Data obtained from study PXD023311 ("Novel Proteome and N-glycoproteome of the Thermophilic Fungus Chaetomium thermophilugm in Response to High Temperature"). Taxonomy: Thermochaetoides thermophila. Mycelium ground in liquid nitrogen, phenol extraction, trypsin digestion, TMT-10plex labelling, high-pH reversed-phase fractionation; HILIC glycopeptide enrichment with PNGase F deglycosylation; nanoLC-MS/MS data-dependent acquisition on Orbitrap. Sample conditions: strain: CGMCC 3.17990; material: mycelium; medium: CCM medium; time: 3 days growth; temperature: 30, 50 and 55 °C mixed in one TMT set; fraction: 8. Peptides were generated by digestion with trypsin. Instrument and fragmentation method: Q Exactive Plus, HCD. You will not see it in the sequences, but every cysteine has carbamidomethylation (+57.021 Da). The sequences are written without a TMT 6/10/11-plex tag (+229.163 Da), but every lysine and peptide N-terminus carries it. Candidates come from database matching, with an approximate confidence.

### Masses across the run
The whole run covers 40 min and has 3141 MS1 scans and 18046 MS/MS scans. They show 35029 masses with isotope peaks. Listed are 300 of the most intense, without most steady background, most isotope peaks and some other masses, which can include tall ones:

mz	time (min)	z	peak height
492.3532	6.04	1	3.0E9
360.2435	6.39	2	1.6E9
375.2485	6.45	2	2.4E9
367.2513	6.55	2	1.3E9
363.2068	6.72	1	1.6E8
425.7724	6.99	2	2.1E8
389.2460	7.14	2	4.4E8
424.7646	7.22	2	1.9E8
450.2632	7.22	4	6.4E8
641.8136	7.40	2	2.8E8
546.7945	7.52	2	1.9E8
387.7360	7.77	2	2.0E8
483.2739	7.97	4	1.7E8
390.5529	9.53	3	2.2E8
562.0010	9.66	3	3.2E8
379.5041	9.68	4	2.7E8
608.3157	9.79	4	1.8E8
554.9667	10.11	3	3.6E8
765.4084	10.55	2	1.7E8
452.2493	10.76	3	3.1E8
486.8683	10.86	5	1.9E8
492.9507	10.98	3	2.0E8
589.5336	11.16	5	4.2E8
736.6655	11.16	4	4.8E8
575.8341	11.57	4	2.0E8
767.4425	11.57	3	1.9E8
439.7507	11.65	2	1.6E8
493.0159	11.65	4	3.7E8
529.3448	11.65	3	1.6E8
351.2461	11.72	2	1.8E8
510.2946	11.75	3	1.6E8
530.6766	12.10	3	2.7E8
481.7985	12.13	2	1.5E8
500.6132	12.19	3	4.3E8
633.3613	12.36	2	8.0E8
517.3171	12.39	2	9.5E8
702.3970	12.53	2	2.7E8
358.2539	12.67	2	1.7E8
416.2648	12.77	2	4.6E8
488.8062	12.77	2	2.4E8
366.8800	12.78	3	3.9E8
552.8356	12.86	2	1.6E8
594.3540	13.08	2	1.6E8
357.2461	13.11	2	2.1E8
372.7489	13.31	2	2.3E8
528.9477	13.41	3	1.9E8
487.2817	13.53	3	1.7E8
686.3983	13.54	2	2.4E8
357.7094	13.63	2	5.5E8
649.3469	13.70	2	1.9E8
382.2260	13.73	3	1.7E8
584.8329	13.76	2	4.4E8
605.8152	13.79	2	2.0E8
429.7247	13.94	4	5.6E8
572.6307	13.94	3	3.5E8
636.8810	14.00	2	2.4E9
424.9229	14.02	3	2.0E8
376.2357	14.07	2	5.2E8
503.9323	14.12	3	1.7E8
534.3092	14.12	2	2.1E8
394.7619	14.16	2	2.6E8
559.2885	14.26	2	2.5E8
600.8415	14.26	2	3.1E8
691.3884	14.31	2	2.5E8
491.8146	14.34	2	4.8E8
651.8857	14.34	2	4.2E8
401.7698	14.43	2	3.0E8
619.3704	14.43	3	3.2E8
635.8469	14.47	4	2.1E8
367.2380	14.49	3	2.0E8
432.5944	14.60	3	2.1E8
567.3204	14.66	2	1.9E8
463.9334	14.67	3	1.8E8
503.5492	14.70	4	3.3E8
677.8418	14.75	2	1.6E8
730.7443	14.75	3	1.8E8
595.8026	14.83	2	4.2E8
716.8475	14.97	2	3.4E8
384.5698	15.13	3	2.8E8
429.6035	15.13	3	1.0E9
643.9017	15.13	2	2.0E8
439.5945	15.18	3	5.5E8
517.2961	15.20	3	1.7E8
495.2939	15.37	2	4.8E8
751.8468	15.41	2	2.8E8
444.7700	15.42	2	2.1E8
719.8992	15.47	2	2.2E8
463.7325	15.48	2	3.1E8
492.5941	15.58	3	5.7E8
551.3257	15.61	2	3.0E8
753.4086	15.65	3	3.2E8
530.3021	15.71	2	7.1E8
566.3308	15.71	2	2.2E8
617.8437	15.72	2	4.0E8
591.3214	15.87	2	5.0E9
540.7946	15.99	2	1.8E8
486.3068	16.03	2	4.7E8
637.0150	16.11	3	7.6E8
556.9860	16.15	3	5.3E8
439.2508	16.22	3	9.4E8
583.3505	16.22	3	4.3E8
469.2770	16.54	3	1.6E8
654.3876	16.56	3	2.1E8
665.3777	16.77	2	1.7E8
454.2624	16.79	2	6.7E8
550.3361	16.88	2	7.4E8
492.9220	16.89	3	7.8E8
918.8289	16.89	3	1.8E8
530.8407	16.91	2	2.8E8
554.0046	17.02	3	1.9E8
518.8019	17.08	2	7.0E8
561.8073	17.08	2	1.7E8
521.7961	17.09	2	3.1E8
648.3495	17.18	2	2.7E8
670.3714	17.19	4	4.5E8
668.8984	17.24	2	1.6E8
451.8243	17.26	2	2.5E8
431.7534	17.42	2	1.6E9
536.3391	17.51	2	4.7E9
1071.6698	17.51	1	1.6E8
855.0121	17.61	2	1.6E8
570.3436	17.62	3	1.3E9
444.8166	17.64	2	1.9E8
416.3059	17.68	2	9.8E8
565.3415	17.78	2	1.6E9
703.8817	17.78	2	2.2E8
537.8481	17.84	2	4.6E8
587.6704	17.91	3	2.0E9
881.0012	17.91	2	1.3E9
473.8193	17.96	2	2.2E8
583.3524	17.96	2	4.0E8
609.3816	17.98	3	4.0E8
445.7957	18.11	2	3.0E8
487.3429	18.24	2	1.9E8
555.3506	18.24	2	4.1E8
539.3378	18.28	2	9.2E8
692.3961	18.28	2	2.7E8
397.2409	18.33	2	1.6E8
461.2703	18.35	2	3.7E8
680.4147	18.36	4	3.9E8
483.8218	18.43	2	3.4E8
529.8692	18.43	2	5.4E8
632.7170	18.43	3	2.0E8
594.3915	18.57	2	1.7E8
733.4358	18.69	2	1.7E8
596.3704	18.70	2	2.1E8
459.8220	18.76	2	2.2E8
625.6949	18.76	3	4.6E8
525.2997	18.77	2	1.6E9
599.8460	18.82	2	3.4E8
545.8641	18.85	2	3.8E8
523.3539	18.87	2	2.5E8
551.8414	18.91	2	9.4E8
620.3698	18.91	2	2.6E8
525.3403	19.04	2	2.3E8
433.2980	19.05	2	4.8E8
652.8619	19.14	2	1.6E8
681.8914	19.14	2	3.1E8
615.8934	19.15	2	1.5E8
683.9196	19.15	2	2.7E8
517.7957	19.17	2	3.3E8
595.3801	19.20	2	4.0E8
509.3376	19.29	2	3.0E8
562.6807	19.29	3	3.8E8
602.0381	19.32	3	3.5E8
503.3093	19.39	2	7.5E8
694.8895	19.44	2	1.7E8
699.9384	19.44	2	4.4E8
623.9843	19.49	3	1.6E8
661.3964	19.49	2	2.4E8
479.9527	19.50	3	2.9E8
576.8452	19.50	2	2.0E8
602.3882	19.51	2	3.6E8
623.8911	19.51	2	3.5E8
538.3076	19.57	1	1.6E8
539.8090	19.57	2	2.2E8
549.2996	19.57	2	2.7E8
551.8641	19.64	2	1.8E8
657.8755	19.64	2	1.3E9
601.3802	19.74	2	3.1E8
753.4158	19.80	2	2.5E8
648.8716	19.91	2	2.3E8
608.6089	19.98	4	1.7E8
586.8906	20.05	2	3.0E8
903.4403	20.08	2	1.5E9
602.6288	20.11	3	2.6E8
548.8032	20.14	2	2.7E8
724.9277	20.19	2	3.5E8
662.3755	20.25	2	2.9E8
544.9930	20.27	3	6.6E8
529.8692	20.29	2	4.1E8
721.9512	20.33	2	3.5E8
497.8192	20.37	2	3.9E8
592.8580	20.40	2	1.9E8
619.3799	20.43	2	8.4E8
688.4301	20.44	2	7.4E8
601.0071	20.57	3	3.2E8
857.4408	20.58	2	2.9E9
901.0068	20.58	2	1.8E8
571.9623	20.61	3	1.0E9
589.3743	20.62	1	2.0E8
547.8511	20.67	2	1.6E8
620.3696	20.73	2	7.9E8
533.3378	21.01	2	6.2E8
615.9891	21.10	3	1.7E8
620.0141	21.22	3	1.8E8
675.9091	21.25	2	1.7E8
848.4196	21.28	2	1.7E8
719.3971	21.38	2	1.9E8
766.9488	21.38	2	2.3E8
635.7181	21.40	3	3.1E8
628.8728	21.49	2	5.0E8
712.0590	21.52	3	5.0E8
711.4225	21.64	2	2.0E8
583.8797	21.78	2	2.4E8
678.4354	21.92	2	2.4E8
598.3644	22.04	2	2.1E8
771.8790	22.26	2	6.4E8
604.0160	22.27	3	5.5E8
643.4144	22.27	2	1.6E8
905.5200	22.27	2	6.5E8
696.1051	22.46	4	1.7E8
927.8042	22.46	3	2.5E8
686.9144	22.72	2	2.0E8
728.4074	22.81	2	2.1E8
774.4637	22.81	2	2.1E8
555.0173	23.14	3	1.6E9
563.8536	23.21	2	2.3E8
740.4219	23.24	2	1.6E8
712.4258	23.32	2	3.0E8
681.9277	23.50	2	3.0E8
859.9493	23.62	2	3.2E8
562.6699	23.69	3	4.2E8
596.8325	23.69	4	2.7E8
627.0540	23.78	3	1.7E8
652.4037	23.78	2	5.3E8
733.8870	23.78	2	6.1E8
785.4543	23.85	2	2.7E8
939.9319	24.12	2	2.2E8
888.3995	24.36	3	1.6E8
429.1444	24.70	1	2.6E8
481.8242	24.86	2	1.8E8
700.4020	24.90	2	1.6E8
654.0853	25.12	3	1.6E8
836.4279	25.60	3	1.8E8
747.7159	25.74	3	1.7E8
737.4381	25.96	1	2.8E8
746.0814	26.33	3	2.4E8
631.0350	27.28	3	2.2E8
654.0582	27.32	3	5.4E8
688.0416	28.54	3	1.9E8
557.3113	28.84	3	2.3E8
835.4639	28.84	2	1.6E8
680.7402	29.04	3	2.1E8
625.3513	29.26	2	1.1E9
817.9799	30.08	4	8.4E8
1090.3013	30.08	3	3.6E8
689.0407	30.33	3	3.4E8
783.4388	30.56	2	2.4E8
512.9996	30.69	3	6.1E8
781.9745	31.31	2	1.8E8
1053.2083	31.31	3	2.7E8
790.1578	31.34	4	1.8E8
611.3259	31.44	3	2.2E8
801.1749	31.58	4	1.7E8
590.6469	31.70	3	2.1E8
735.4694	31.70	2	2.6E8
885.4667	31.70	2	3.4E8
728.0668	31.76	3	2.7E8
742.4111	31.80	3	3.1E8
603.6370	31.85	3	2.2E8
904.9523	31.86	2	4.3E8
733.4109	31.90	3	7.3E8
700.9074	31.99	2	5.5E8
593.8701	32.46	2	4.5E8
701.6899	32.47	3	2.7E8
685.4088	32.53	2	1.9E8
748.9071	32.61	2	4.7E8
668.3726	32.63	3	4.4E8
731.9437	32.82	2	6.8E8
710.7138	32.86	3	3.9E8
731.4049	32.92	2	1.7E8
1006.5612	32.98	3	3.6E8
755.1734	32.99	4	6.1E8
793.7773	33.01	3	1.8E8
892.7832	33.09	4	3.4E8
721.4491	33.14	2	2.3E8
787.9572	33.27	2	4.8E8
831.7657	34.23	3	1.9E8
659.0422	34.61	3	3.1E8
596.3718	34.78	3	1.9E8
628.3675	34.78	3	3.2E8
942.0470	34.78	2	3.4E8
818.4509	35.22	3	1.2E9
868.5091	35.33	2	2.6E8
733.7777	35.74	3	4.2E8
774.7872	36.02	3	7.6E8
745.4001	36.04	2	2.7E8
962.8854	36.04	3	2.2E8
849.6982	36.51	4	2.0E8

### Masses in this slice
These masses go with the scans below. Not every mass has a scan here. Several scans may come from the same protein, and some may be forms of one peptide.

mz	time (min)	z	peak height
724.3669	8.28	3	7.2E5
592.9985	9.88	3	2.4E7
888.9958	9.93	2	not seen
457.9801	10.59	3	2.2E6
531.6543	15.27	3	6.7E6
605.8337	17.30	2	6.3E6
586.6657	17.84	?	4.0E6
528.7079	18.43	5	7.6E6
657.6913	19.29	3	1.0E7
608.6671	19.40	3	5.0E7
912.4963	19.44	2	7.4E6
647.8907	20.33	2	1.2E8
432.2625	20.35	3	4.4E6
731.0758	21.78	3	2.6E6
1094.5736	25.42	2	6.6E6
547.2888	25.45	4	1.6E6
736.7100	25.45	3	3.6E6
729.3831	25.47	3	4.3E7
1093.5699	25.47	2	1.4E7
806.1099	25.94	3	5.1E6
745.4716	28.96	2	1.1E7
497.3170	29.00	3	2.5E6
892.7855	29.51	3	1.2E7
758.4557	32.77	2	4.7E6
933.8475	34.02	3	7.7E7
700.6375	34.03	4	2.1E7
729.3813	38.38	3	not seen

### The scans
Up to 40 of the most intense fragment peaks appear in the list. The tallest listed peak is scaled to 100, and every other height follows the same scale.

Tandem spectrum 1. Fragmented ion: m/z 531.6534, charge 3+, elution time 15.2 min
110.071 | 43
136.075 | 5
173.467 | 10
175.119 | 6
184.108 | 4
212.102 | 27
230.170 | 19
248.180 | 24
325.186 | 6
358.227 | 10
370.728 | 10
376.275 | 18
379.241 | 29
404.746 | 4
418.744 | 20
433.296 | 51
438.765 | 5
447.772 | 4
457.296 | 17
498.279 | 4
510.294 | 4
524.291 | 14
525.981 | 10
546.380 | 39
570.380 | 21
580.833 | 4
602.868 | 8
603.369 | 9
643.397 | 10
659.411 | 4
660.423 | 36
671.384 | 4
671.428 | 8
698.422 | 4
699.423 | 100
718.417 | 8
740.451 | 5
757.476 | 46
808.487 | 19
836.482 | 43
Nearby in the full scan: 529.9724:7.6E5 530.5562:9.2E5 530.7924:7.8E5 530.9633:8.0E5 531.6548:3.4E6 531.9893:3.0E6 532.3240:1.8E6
Candidates:
#1 QVLEHPNLGK (confidence 0.99)
Fragment matches: y1 +K = 376.275 | y2 +G = 433.296 | y3 +L = 546.380 | y4 +N = 660.423 | y5 +P = 757.476 | y5(2+) = 379.241 | y6(2+) +H = 447.772 | b1 +Q = 358.227 | b2 +V = 457.296 | b3 +L = 570.380 | b4 +E = 699.423 | b5 +H = 836.482 | b5(2+) = 418.744 | b7(2+) +PN = 524.291 | b8(2+) +L = 580.833 | y4-NH3 = 643.397 | y5-NH3 = 740.451 | y5-NH3(2+) = 370.728 | a4 = 671.428 | a5 = 808.487 | precursor-NH3(3+) = 525.981 | int. PN-CO = 184.108 | int. PN = 212.102 | int. PNL = 325.186 | immonium H = 110.071 | intact tag = 230.170

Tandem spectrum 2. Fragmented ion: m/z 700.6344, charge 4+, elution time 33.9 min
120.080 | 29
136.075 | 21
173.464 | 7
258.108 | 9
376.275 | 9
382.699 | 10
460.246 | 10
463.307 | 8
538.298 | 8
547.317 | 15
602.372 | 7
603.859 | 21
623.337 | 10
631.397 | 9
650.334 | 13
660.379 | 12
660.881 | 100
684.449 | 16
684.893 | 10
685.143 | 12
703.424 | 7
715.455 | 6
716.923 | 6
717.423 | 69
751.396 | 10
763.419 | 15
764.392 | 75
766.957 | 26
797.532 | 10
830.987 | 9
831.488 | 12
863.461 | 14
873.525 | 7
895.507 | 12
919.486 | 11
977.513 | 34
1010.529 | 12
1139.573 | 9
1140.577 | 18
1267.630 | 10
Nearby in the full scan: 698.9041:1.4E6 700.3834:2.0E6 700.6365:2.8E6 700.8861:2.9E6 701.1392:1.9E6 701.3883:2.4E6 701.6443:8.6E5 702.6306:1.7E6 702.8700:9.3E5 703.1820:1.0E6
Candidates:
#1 KDEVYLNLVQEFVPETVYR (confidence 0.99)
Fragment matches: y4 = 538.298 | y6 +PE = 764.392 | y6(2+) = 382.699 | y7 +V = 863.461 | y8 +F = 1010.529 | y9 +E = 1139.573 | y10 +Q = 1267.630 | b3 +KDE = 831.488 | b5(2+) +VY = 547.317 | b6(2+) +L = 603.859 | b7(2+) +N = 660.881 | b8(2+) +L = 717.423 | b9(2+) +V = 766.957 | b10(2+) +Q = 830.987 | b11(2+) +E = 895.507 | b2-H2O = 684.449 | int. QE = 258.108 | immonium F = 120.080 | immonium Y = 136.075

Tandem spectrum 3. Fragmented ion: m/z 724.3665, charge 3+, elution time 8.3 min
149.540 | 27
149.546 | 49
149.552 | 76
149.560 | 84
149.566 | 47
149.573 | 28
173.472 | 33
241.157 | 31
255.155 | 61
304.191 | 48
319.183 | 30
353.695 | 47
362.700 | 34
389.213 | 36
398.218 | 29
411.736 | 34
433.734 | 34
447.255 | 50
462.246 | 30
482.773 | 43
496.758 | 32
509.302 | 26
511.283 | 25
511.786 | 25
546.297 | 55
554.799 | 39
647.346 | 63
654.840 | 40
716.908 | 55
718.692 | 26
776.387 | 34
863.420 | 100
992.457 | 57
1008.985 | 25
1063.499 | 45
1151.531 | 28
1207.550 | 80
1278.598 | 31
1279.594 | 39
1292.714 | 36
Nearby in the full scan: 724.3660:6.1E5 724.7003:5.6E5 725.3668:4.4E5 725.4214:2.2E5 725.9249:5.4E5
Candidates: no reliable match

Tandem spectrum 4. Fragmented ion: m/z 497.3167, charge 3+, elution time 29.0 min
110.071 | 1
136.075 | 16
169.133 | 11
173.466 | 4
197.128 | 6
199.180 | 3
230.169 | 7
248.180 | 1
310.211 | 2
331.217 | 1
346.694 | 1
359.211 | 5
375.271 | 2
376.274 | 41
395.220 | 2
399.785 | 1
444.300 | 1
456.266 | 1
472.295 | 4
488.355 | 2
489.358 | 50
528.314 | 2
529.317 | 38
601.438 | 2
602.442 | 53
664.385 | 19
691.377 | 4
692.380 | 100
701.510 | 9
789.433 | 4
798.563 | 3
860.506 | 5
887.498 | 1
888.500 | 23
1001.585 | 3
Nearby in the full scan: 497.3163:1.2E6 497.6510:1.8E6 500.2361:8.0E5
Candidates:
#1 EIGYPVLLK (confidence 0.99)
Fragment matches: y1 +K = 376.274 | y2 +L = 489.358 | y3 +L = 602.442 | y4 +V = 701.510 | y5 +P = 798.563 | y5(2+) = 399.785 | b1 +E = 359.211 | b2 +I = 472.295 | b3 +G = 529.317 | b4 +Y = 692.380 | b5 +P = 789.433 | b6 +V = 888.500 | b7 +L = 1001.585 | a1 = 331.217 | a2 = 444.300 | a4 = 664.385 | a6 = 860.506 | int. PV-CO = 169.133 | int. PV = 197.128 | int. PVL = 310.211 | immonium Y = 136.075 | intact tag = 230.169

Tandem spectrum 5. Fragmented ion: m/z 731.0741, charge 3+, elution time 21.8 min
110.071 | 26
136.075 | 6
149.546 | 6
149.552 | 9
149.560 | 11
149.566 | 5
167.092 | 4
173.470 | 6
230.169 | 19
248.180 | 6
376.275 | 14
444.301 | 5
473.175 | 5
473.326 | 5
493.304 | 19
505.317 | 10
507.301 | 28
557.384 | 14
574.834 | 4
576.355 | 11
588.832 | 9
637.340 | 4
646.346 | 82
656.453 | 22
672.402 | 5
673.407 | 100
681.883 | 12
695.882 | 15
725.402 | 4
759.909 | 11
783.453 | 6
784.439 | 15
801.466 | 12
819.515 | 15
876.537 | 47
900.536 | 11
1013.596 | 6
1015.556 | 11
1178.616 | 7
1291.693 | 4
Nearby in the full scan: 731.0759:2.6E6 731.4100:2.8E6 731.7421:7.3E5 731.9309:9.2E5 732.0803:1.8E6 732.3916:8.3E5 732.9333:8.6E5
Candidates:
#1 TILVYGHYDVQPAEK (confidence 0.99)
Fragment matches: y1 +K = 376.275 | y2 +E = 505.317 | y3 +A = 576.355 | y4 +P = 673.407 | y5 +Q = 801.466 | y6 +V = 900.536 | y7 +D = 1015.556 | y8 +Y = 1178.616 | b2 +TI = 444.301 | b3 +L = 557.384 | b4 +V = 656.453 | b5 +Y = 819.515 | b6 +G = 876.537 | b7 +H = 1013.596 | b7(2+) = 507.301 | b8(2+) +Y = 588.832 | b9 +D = 1291.693 | b9(2+) = 646.346 | b10(2+) +V = 695.882 | b11(2+) +Q = 759.909 | y5-H2O = 783.453 | y5-NH3 = 784.439 | b9-H2O(2+) = 637.340 | precursor-NH3(3+) = 725.402 | int. GHYD = 473.175 | immonium H = 110.071 | immonium Y = 136.075 | intact tag = 230.169

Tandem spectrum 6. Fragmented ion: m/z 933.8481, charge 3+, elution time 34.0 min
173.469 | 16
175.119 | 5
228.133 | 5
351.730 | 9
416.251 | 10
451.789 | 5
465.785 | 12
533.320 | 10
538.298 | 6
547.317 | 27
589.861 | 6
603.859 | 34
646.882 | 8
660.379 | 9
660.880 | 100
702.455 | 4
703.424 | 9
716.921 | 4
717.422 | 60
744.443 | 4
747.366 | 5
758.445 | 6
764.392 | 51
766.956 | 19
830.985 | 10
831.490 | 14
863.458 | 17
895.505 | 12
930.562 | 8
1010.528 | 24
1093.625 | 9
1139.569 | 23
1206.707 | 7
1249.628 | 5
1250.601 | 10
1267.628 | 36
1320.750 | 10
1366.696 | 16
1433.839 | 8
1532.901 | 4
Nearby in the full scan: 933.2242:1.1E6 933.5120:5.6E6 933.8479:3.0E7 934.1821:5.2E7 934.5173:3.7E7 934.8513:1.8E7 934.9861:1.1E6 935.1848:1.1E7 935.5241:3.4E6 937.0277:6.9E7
Same neutral mass as scan 2, in a different charge state and at about the same time. Shared peaks include that scan's b10(2+), b11(2+), y4, y6, y7, y8, y9 and y10.
Candidates:
#1 KDEVYLNLVQEFVPETVYR (confidence 0.99)
Fragment matches: y1 +R = 175.119 | y4 +TVY = 538.298 | y6 +PE = 764.392 | y7 +V = 863.458 | y8 +F = 1010.528 | y9 +E = 1139.569 | y10 +Q = 1267.628 | y11 +V = 1366.696 | b2 +KD = 702.455 | b2(2+) = 351.730 | b3 +E = 831.490 | b3(2+) = 416.251 | b4 +V = 930.562 | b4(2+) = 465.785 | b5 +Y = 1093.625 | b5(2+) = 547.317 | b6 +L = 1206.707 | b6(2+) = 603.859 | b7 +N = 1320.750 | b7(2+) = 660.880 | b8 +L = 1433.839 | b8(2+) = 717.422 | b9 +V = 1532.901 | b9(2+) = 766.956 | b10(2+) +Q = 830.985 | b11(2+) +E = 895.505 | y6-NH3 = 747.366 | y10-H2O = 1249.628 | y10-NH3 = 1250.601 | b9-NH3(2+) = 758.445 | int. LN = 228.133

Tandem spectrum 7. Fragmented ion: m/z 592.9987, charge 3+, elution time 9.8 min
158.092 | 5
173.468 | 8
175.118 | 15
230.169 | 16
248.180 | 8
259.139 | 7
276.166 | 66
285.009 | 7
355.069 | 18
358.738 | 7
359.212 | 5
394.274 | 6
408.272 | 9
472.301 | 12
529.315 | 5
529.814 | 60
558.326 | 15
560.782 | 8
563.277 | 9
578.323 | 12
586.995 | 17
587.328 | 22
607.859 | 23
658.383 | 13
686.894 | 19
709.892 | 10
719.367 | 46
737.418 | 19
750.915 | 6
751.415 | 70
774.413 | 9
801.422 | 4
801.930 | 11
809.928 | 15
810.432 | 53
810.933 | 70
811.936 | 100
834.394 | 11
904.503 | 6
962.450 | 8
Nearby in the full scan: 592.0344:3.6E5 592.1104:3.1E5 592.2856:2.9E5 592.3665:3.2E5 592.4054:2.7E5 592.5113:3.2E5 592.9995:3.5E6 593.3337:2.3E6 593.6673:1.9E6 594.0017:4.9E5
Candidates:
#1 EKVQDGVTGETR (confidence 0.99)
Fragment matches: y1 +R = 175.118 | y2 +T = 276.166 | y5 +TGE = 563.277 | y7 +GV = 719.367 | y8 +D = 834.394 | y9 +Q = 962.450 | y11(2+) +KV = 709.892 | b1 +E = 359.212 | b2(2+) +K = 358.738 | b3(2+) +V = 408.272 | b4(2+) +Q = 472.301 | b5(2+) +D = 529.814 | b6(2+) +G = 558.326 | b7(2+) +V = 607.859 | b8(2+) +T = 658.383 | b9(2+) +G = 686.894 | b10(2+) +E = 751.415 | y1-NH3 = 158.092 | y2-NH3 = 259.139 | precursor-H2O(3+) = 586.995 | precursor-NH3(3+) = 587.328 | intact tag = 230.169

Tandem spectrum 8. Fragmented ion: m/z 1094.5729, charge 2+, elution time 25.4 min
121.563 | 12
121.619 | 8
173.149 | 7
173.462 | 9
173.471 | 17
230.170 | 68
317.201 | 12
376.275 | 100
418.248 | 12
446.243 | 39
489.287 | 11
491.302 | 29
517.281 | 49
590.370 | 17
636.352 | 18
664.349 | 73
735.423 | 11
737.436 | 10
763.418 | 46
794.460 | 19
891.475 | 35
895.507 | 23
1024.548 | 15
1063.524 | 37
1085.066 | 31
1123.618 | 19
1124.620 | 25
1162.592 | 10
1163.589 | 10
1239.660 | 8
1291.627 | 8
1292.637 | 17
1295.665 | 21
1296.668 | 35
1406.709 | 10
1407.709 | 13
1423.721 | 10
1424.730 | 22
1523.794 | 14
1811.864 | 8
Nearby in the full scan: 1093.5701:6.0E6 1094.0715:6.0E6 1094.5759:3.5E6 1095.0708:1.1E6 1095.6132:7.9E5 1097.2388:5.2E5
Candidates:
#1 SEAFVQGDVETGFVDK picked at isotope +2 (confidence 0.99)
Fragment matches: y1 +K = 376.275 | y2 +D = 491.302 | y3 +V = 590.370 | y4 +F = 737.436 | y5 +G = 794.460 | y6 +T = 895.507 | y7 +E = 1024.548 | y8 +V = 1123.618 | y10 +GD = 1295.665 | y11 +Q = 1423.721 | b1 +S = 317.201 | b2 +E = 446.243 | b3 +A = 517.281 | b4 +F = 664.349 | b5 +V = 763.418 | b6 +Q = 891.475 | b8 +GD = 1063.524 | b9 +V = 1162.592 | b10 +E = 1291.627 | y11-NH3 = 1406.709 | a2 = 418.248 | a3 = 489.287 | a4 = 636.352 | a5 = 735.423 | precursor-NH3(2+) = 1085.066 | intact tag = 230.170 | y8 M+1 = 1124.620 | b9 M+1 = 1163.589 | b10 M+1 = 1292.637 | y10 M+1 = 1296.668 | y11-NH3 M+1 = 1407.709 | y11 M+1 = 1424.730

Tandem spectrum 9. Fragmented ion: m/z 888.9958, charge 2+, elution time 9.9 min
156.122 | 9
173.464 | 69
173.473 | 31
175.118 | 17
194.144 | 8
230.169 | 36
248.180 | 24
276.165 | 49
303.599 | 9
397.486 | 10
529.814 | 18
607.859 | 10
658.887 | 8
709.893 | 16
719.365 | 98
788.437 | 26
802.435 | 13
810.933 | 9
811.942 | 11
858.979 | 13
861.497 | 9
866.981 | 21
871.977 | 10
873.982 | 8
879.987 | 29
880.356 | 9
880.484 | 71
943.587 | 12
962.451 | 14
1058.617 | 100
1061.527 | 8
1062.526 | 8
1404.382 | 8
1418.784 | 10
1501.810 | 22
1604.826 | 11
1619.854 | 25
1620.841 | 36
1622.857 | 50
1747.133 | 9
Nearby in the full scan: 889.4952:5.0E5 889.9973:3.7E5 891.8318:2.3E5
Same neutral mass as scan 7, in a different charge state and at about the same time. Shared peaks include scan 7's b7(2+), y1, y2, y7, y9 and y11(2+).
Candidates:
#1 EKVQDGVTGETR (confidence 0.99)
Fragment matches: y1 +R = 175.118 | y2 +T = 276.165 | y7 = 719.365 | y9 +QD = 962.451 | y10 +V = 1061.527 | y11 +K = 1418.784 | y11(2+) = 709.893 | b4 = 943.587 | b5 +D = 1058.617 | b7(2+) +GV = 607.859 | b10 +TGE = 1501.810 | precursor-H2O(2+) = 879.987 | precursor-NH3(2+) = 880.484 | intact tag = 230.169 | y10 M+1 = 1062.526

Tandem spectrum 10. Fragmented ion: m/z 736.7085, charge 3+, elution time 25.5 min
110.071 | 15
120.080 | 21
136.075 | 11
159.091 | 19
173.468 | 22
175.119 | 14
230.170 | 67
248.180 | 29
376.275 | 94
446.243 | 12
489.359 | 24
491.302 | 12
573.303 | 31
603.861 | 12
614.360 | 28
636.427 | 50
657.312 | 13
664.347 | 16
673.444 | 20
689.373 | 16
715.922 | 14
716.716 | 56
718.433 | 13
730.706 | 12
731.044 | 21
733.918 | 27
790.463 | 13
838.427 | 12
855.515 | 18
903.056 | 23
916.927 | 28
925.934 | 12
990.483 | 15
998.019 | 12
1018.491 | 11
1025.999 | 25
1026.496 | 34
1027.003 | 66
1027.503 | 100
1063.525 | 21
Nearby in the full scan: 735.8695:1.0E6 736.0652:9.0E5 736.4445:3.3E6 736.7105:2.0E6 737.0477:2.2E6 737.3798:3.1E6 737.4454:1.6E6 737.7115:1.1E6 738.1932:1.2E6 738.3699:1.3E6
Candidates:
#1 SEAFVQGDVETGFVDK plus a sodium ion in place of a proton (+21.982 Da), site not determined (confidence 0.40)
#2 another sequence or form (confidence 0.60)
Fragment matches: y1 +K = 376.275 | y2 +D = 491.302 | y8(2+) = 573.303 | b2 +SE = 446.243 | b4 +AF = 664.347 | b8 = 1063.525 | precursor-H2O(3+) = 730.706 | immonium F = 120.080 | intact tag = 230.170 | precursor-H2O(3+) M+1 = 731.044

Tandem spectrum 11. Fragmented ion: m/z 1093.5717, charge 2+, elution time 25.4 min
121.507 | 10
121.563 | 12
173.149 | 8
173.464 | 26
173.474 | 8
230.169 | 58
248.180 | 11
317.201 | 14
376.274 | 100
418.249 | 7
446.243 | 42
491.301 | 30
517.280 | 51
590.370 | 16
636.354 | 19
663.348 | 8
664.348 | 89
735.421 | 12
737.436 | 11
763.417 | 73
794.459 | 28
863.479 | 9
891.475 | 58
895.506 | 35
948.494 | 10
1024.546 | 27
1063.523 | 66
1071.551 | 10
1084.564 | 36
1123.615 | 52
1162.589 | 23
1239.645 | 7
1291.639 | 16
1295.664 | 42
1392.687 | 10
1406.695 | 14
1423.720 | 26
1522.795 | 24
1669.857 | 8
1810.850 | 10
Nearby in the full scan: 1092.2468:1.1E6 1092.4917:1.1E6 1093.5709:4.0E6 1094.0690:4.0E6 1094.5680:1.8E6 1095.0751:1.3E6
Candidates:
#1 SEAFVQGDVETGFVDK (confidence 0.99)
Fragment matches: y1 +K = 376.274 | y2 +D = 491.301 | y3 +V = 590.370 | y4 +F = 737.436 | y5 +G = 794.459 | y6 +T = 895.506 | y7 +E = 1024.546 | y8 +V = 1123.615 | y10 +GD = 1295.664 | y11 +Q = 1423.720 | y12 +V = 1522.795 | y13 +F = 1669.857 | b1 +S = 317.201 | b2 +E = 446.243 | b3 +A = 517.280 | b4 +F = 664.348 | b5 +V = 763.417 | b6 +Q = 891.475 | b7 +G = 948.494 | b8 +D = 1063.523 | b9 +V = 1162.589 | b10 +E = 1291.639 | b11 +T = 1392.687 | b15 = 1810.850 | y11-NH3 = 1406.695 | a2 = 418.249 | a4 = 636.354 | a5 = 735.421 | a6 = 863.479 | precursor-H2O(2+) = 1084.564 | intact tag = 230.169

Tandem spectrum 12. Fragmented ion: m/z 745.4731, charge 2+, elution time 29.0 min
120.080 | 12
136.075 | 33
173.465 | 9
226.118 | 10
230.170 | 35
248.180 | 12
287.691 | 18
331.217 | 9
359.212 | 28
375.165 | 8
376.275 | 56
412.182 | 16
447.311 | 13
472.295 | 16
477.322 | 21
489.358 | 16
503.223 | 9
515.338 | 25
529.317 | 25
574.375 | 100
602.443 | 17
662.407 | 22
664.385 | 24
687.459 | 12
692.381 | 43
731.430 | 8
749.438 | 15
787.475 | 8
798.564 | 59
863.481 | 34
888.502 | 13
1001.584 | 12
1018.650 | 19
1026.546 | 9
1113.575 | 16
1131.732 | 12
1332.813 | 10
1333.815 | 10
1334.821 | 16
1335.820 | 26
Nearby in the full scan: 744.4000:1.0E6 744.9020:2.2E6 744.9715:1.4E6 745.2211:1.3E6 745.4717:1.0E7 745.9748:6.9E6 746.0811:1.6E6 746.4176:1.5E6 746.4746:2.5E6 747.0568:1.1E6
The same neutral mass as scan 4, at another charge and at about the same time. Shared peaks include that scan's b3, b4, b6, b7, y1, y2, y3 and y5.
Candidates:
#1 EIGYPVLLK (confidence 0.99)
Fragment matches: y1 +K = 376.275 | y2 +L = 489.358 | y3 +L = 602.443 | y5 +PV = 798.564 | y7 +GY = 1018.650 | y8 +I = 1131.732 | b1 +E = 359.212 | b2 +I = 472.295 | b3 +G = 529.317 | b4 +Y = 692.381 | b6 +PV = 888.502 | b7 +L = 1001.584 | a1 = 331.217 | a4 = 664.385 | immonium Y = 136.075 | intact tag = 230.170

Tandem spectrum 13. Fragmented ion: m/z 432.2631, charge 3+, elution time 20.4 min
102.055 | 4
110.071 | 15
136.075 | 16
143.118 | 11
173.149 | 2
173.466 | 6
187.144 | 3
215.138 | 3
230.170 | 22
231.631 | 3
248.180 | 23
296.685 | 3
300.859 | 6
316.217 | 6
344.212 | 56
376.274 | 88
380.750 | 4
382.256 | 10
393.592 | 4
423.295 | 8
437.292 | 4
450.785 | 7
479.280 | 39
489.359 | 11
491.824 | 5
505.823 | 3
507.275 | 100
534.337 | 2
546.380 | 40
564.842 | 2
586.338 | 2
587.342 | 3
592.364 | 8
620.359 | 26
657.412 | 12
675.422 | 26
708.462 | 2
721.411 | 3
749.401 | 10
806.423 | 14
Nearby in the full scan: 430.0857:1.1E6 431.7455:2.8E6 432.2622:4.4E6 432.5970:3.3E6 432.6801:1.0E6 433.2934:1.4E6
Candidates:
#1 NYIEGIK (confidence 0.99)
Fragment matches: y1 +K = 376.274 | y2 +I = 489.359 | y3 +G = 546.380 | y4 +E = 675.422 | b1 +N = 344.212 | b2 +Y = 507.275 | b3 +I = 620.359 | b4 +E = 749.401 | b5 +G = 806.423 | y4-H2O = 657.412 | a1 = 316.217 | a2 = 479.280 | a3 = 592.364 | a4 = 721.411 | immonium E = 102.055 | immonium Y = 136.075 | intact tag = 230.170

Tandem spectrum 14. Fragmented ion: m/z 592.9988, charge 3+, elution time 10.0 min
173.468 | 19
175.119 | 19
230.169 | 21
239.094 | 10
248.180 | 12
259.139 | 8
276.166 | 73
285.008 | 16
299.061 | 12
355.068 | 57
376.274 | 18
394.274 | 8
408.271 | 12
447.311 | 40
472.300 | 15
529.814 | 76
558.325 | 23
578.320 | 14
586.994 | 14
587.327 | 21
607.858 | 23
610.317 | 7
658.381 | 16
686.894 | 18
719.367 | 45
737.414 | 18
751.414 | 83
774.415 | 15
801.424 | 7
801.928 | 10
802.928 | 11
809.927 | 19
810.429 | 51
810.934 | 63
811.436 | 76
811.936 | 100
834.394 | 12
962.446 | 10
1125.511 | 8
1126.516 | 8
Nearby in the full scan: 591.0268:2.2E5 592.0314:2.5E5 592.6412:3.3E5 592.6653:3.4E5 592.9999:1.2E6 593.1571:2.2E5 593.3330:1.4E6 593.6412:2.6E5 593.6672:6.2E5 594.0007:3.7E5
Same precursor as scan 7 and at about the same time. Recurring here: scan 7's b8(2+), b9(2+), b10(2+), y1, y2, y7, y8 and y9.
Candidates:
#1 EKVQDGVTGETR (confidence 0.99)
Fragment matches: y1 +R = 175.119 | y2 +T = 276.166 | y7 = 719.367 | y8 +D = 834.394 | y9 +Q = 962.446 | b3(2+) +EKV = 408.271 | b4(2+) +Q = 472.300 | b5(2+) +D = 529.814 | b6(2+) +G = 558.325 | b7(2+) +V = 607.858 | b8(2+) +T = 658.381 | b9(2+) +G = 686.894 | b10(2+) +E = 751.414 | y2-NH3 = 259.139 | precursor-H2O(3+) = 586.994 | precursor-NH3(3+) = 587.327 | intact tag = 230.169

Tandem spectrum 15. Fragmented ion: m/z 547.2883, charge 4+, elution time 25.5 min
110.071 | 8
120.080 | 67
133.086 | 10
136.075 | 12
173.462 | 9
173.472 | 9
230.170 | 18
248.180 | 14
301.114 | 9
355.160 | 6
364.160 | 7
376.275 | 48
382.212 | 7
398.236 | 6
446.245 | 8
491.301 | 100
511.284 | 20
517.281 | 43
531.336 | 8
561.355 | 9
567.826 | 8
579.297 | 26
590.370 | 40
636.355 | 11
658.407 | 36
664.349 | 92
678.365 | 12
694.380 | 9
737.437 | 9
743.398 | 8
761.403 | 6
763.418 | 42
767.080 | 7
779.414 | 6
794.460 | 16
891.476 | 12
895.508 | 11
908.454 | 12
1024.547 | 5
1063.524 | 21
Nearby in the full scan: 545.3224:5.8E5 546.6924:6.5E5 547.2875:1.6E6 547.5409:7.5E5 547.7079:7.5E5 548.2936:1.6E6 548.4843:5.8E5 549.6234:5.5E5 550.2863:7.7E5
Same neutral mass as scan 11, in a different charge state and at about the same time. Recurring here: scan 11's b8, y1, y2, y3, y4, y5, y6 and y7.
Candidates:
#1 SEAFVQGDVETGFVDK (confidence 0.99)
Fragment matches: y1 +K = 376.275 | y2 +D = 491.301 | y3 +V = 590.370 | y4 +F = 737.437 | y5 +G = 794.460 | y6 +T = 895.508 | y7 +E = 1024.547 | b2 +SE = 446.245 | b3 +A = 517.281 | b4 +F = 664.349 | b5 +V = 763.418 | b6 +Q = 891.476 | b8 +GD = 1063.524 | a4 = 636.355 | int. QGD = 301.114 | immonium F = 120.080 | intact tag = 230.170

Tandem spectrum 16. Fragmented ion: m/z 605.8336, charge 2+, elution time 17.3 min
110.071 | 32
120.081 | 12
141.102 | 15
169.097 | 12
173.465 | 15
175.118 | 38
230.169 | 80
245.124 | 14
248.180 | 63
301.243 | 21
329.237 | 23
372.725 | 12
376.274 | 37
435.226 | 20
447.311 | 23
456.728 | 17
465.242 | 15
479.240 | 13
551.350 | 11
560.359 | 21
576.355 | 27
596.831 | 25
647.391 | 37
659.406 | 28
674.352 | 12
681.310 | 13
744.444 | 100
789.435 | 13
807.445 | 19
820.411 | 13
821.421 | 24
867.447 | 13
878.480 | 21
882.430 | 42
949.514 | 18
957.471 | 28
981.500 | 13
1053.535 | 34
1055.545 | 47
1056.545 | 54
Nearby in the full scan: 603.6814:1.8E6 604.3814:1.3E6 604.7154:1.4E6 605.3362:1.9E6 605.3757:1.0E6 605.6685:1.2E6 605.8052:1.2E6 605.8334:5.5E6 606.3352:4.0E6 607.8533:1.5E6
Candidates:
#1 VYDLSAASR (confidence 0.99)
Fragment matches: y1 +R = 175.118 | y8 = 882.430 | b1 +V = 329.237 | b5 = 807.445 | b6 +A = 878.480 | b7 +A = 949.514 | y2-NH3 = 245.124 | b5-H2O = 789.435 | a1 = 301.243 | precursor-H2O(2+) = 596.831 | intact tag = 230.169

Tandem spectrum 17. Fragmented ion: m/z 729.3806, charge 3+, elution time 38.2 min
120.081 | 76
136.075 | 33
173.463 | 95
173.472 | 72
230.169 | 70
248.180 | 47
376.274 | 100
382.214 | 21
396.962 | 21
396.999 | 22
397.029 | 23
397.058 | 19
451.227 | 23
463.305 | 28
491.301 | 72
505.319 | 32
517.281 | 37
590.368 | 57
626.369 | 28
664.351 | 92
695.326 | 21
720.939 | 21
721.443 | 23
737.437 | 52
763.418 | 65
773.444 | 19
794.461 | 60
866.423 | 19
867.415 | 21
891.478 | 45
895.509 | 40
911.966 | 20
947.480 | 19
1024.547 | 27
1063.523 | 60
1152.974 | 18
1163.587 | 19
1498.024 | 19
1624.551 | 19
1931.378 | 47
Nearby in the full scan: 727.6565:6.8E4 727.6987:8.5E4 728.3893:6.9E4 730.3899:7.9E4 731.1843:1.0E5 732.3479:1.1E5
Same neutral mass as scan 15, at another charge, but 13 min later. The peaks in common include that scan's b8, y1, y2, y3, y4, y5, y6 and y7.
Candidates:
#1 SEAFVQGDVETGFVDK (confidence 0.99)
Fragment matches: y1 +K = 376.274 | y2 +D = 491.301 | y3 +V = 590.368 | y4 +F = 737.437 | y5 +G = 794.461 | y6 +T = 895.509 | y7 +E = 1024.547 | b3 +SEA = 517.281 | b4 +F = 664.351 | b5 +V = 763.418 | b6 +Q = 891.478 | b8 +GD = 1063.523 | immonium F = 120.081 | intact tag = 230.169

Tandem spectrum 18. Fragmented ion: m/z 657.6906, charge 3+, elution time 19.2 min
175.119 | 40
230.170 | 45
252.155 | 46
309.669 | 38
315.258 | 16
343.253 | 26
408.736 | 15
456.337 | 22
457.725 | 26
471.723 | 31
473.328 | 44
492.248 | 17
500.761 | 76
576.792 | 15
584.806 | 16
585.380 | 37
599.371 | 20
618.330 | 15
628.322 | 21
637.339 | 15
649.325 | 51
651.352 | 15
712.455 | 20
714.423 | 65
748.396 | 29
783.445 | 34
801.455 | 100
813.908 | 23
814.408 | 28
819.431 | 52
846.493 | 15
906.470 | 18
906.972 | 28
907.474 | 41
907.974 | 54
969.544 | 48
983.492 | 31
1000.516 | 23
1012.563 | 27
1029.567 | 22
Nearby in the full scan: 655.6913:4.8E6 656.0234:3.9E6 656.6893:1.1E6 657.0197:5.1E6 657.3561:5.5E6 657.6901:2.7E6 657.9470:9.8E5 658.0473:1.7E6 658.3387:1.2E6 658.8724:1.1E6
Candidates:
#1 ILEESPAPGLDDATRR picked at isotope +2 (confidence 0.99)
Fragment matches: y1 +R = 175.119 | y4(2+) +ATR = 252.155 | y5 +D = 618.330 | y5(2+) = 309.669 | y9 = 1000.516 | y9(2+) = 500.761 | y11(2+) +PA = 584.806 | y12(2+) +S = 628.322 | y15(2+) +LEE = 813.908 | b1 +I = 343.253 | b2 +L = 456.337 | b3 +E = 585.380 | b4 +E = 714.423 | b5 +S = 801.455 | b7 +PA = 969.544 | y9-NH3 = 983.492 | y9-NH3(2+) = 492.248 | b5-H2O = 783.445 | a1 = 315.258 | precursor-NH3(3+) = 651.352 | intact tag = 230.170 | y15(2+) M+1 = 814.408

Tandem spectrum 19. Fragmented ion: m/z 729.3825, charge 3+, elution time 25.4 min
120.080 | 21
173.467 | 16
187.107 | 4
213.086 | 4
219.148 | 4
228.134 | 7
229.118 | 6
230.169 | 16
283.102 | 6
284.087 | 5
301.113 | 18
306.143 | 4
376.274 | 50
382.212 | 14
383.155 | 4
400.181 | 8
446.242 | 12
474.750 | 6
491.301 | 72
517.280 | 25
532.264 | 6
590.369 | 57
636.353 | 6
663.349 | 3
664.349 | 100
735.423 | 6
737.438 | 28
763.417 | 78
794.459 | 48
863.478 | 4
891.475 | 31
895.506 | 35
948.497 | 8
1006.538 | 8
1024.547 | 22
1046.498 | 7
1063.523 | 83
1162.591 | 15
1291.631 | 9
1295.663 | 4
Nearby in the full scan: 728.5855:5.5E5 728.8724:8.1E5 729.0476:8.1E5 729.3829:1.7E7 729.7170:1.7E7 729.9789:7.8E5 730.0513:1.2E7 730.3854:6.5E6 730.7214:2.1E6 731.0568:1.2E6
Same neutral mass as scan 15, in a different charge state and at about the same time. Shared peaks include scan 15's b8, y1, y2, y3, y4, y5, y6 and y7.
Candidates:
#1 SEAFVQGDVETGFVDK (confidence 0.99)
Fragment matches: y1 +K = 376.274 | y2 +D = 491.301 | y3 +V = 590.369 | y4 +F = 737.438 | y5 +G = 794.459 | y6 +T = 895.506 | y7 +E = 1024.547 | y10 +GDV = 1295.663 | b2 +SE = 446.242 | b3 +A = 517.280 | b4 +F = 664.349 | b5 +V = 763.417 | b6 +Q = 891.475 | b7 +G = 948.497 | b8 +D = 1063.523 | b9 +V = 1162.591 | b10 +E = 1291.631 | y7-H2O = 1006.538 | b8-NH3 = 1046.498 | a4 = 636.353 | a5 = 735.423 | a6 = 863.478 | int. VQ = 228.134 | int. VE = 229.118 | int. QGD = 301.113 | int. TGF = 306.143 | int. VQGD = 400.181 | immonium F = 120.080 | intact tag = 230.169

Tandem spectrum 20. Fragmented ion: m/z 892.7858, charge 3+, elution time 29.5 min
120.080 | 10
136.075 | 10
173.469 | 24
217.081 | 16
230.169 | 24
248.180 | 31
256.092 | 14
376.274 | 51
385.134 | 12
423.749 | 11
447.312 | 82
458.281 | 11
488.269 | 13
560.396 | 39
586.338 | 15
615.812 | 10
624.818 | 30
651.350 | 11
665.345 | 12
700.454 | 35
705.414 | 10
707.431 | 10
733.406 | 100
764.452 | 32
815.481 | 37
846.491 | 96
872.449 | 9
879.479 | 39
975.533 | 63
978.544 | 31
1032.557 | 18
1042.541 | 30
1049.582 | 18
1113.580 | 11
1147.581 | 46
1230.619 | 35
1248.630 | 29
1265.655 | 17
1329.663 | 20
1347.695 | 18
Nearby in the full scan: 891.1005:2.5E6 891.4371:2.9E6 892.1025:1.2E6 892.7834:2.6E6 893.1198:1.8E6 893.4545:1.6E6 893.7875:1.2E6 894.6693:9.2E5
Candidates:
#1 LDAGFIEGDTVSEAYDGM(ox)IAK (confidence 0.99)
Fragment matches: y1 +K = 376.274 | y2 +A = 447.312 | y3 +I = 560.396 | y4 +M(ox) = 707.431 | y5 +G = 764.452 | y6 +D = 879.479 | y7 +Y = 1042.541 | y8 +A = 1113.580 | y10 +SE = 1329.663 | b2 +LD = 458.281 | b4 +AG = 586.338 | b5 +F = 733.406 | b6 +I = 846.491 | b7 +E = 975.533 | b8 +G = 1032.557 | b9 +D = 1147.581 | b10 +T = 1248.630 | b11 +V = 1347.695 | y5-CH4SO = 700.454 | y6-CH4SO = 815.481 | y7-CH4SO = 978.544 | y8-CH4SO = 1049.582 | y10-CH4SO = 1265.655 | b10-H2O = 1230.619 | a5 = 705.414 | int. DT = 217.081 | immonium F = 120.080 | immonium Y = 136.075 | intact tag = 230.169

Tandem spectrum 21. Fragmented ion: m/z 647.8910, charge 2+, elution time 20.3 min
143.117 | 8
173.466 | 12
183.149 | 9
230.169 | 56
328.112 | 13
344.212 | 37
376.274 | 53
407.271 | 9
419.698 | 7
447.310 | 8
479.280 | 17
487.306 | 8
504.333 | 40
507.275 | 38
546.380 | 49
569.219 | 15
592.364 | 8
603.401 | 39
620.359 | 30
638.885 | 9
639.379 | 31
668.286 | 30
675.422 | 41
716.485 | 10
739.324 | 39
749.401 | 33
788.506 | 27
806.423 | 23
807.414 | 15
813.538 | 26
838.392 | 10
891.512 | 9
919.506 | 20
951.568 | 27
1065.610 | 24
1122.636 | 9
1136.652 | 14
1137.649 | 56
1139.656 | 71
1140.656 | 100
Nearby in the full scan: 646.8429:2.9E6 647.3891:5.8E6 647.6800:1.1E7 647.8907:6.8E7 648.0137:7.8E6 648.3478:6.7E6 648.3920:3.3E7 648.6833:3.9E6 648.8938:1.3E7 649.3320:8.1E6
The same neutral mass as scan 13, at another charge and at about the same time. Shared peaks include that scan's b1, b2, b3, b4, b5, y1, y3 and y4.
Candidates:
#1 NYIEGIK (confidence 0.99)
Fragment matches: y1 +K = 376.274 | y3 +GI = 546.380 | y4 +E = 675.422 | y5 +I = 788.506 | y6 +Y = 951.568 | b1 +N = 344.212 | b2 +Y = 507.275 | b3 +I = 620.359 | b4 +E = 749.401 | b5 +G = 806.423 | b6 +I = 919.506 | a2 = 479.280 | a3 = 592.364 | a6 = 891.512 | precursor-H2O(2+) = 638.885 | precursor-NH3(2+) = 639.379 | intact tag = 230.169

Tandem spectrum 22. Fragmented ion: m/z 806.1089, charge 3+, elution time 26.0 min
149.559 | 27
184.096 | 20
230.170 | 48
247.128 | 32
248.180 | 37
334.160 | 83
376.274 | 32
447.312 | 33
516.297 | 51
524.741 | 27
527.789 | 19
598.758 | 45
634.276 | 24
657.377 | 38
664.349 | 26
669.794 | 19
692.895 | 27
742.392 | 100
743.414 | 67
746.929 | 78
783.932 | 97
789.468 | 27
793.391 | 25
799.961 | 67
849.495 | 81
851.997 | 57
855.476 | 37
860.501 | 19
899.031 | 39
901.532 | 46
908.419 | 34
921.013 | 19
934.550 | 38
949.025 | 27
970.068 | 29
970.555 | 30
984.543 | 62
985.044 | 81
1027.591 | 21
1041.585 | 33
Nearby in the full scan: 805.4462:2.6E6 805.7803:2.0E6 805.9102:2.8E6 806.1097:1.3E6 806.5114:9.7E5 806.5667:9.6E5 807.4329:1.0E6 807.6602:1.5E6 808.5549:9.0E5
Candidates: unidentified

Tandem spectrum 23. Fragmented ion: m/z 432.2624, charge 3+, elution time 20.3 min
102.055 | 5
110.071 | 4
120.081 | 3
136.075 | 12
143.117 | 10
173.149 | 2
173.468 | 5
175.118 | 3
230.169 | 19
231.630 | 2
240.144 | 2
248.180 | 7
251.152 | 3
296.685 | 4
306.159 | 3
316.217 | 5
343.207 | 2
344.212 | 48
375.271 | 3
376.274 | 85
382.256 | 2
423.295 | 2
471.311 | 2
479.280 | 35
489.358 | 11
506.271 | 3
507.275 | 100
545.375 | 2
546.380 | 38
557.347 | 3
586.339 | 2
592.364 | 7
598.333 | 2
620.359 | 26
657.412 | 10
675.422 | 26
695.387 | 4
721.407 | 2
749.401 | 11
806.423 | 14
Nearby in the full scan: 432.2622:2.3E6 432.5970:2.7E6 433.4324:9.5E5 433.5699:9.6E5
Same neutral mass as scan 21, at another charge and at about the same time. Shared peaks include that scan's b1, b2, b3, b4, b5, y1, y3 and y4.
Candidates:
#1 NYIEGIK (confidence 0.99)
Fragment matches: y1 +K = 376.274 | y2 +I = 489.358 | y3 +G = 546.380 | y4 +E = 675.422 | b1 +N = 344.212 | b2 +Y = 507.275 | b3 +I = 620.359 | b4 +E = 749.401 | b5 +G = 806.423 | y4-H2O = 657.412 | a1 = 316.217 | a2 = 479.280 | a3 = 592.364 | a4 = 721.407 | immonium E = 102.055 | immonium Y = 136.075 | intact tag = 230.169

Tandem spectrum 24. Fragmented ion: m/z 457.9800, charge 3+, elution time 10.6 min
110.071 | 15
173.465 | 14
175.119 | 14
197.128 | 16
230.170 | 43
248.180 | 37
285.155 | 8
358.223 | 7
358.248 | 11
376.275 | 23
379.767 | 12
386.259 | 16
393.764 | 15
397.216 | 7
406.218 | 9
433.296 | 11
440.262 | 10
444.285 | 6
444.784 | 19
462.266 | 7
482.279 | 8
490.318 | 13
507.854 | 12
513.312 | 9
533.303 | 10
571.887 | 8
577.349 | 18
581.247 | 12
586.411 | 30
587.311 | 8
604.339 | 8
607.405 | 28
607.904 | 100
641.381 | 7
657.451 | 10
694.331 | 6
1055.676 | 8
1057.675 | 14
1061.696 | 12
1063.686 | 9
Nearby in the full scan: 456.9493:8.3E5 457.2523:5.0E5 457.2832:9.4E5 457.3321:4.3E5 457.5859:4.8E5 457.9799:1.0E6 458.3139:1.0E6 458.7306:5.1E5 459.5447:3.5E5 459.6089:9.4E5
Candidates:
#1 AGKPLAK (confidence 0.35)
#2 another sequence or form (confidence 0.65)
Fragment matches: y1 +K = 376.275 | y4 +PLA = 657.451 | y5(2+) +K = 507.854 | b2 +AG = 358.223 | b3(2+) +K = 358.248 | b6-NH3(2+) = 490.318 | intact tag = 230.170

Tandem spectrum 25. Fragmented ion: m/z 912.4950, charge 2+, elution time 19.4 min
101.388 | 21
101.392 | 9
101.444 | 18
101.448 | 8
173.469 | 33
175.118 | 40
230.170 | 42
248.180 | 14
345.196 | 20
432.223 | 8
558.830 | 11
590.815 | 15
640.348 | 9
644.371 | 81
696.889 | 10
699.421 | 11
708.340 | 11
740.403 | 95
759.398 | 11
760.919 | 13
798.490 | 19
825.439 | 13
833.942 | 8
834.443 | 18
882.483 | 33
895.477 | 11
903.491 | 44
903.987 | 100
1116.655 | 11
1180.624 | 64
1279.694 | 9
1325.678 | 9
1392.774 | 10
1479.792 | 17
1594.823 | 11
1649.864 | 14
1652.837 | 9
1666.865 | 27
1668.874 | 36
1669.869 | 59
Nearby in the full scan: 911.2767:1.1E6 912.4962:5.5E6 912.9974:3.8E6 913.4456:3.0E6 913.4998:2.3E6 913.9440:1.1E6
Candidates:
#1 DSFEKDVLQER (confidence 0.99)
Fragment matches: y1 +R = 175.118 | y5 = 644.371 | y6 +D = 759.398 | y7 +K = 1116.655 | y7(2+) = 558.830 | y10 +SFE = 1479.792 | y10(2+) = 740.403 | b1 +D = 345.196 | b2 +S = 432.223 | b4 +FE = 708.340 | b6 +KD = 1180.624 | b6(2+) = 590.815 | b7 +V = 1279.694 | b7(2+) = 640.348 | b8 +L = 1392.774 | b8(2+) = 696.889 | b9(2+) +Q = 760.919 | b10 +E = 1649.864 | b10(2+) = 825.439 | precursor-H2O(2+) = 903.491 | precursor-NH3(2+) = 903.987 | intact tag = 230.170

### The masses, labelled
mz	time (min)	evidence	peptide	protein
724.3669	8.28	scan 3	unknown	-
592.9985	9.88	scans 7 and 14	EKVQDGVTGETR	Glycogen synthase kinase 3-like protein (G0SE04)
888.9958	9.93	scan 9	EKVQDGVTGETR	Glycogen synthase kinase 3-like protein (G0SE04)
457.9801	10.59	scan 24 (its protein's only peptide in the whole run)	AGKPLAK (only a guess)	Uncharacterized protein (G0SEW0), if the peptide is right (rests on one peptide)
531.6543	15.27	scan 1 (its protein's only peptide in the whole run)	QVLEHPNLGK	F-box domain-containing protein (G0S9P2) (rests on one peptide)
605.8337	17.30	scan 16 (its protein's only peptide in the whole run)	VYDLSAASR	PSP proline-rich domain-containing protein (G0RYD3) (rests on one peptide)
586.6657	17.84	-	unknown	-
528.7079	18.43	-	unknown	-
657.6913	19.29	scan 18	ILEESPAPGLDDATRR picked at isotope +2	Acetyl-CoA hydrolase (G0S1X1)
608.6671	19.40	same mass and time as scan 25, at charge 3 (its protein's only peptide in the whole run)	DSFEKDVLQER	amidase (G0SD75) (rests on one peptide)
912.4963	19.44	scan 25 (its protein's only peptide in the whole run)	DSFEKDVLQER	amidase (G0SD75) (rests on one peptide)
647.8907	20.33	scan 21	NYIEGIK	Glutamate carboxypeptidase-like protein (G0S9Y6)
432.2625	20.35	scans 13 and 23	NYIEGIK	Glutamate carboxypeptidase-like protein (G0S9Y6)
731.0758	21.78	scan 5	TILVYGHYDVQPAEK	Glutamate carboxypeptidase-like protein (G0S9Y6)
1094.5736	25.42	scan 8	SEAFVQGDVETGFVDK picked at isotope +2	Acetyl-CoA hydrolase (G0S1X1)
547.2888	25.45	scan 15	SEAFVQGDVETGFVDK	Acetyl-CoA hydrolase (G0S1X1)
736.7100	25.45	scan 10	SEAFVQGDVETGFVDK and a sodium ion in place of a proton (+21.982 Da), position not fixed by the fragments (only a guess)	Acetyl-CoA hydrolase (G0S1X1), if the peptide is right
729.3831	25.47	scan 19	SEAFVQGDVETGFVDK	Acetyl-CoA hydrolase (G0S1X1)
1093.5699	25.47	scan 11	SEAFVQGDVETGFVDK	Acetyl-CoA hydrolase (G0S1X1)
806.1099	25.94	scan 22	unknown	-
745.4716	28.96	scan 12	EIGYPVLLK	Acetyl-CoA hydrolase (G0S1X1)
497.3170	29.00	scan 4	EIGYPVLLK	Acetyl-CoA hydrolase (G0S1X1)
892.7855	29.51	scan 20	LDAGFIEGDTVSEAYDGM(ox)IAK	Acetyl-CoA hydrolase (G0S1X1)
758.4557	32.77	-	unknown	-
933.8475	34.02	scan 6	KDEVYLNLVQEFVPETVYR	Glycogen synthase kinase 3-like protein (G0SE04)
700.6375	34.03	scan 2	KDEVYLNLVQEFVPETVYR	Glycogen synthase kinase 3-like protein (G0SE04)
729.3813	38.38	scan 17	SEAFVQGDVETGFVDK	Acetyl-CoA hydrolase (G0S1X1)

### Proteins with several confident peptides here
- Scans 2, 6, 7, 9 and 14: 2 peptides of Glycogen synthase kinase 3-like protein (CTHT_0061960, G0SE04, Chaetomium thermophilum). These scans cover residues 20-31 and 102-120 of its 394 residues.
- Scans 4, 8, 11, 12, 15, 17, 18, 19 and 20: 4 peptides of Acetyl-CoA hydrolase (CTHT_0015140, G0S1X1, Chaetomium thermophilum). These scans cover residues 840-848, 930-945, 1069-1089 and 1129-1144 of its 1587 residues. Scan 10 may belong here too.
- Scans 5, 13, 21 and 23: 2 peptides of Glutamate carboxypeptidase-like protein (CTHT_0040340, G0S9Y6, Chaetomium thermophilum). These scans cover residues 176-190 and 539-545 of its 560 residues.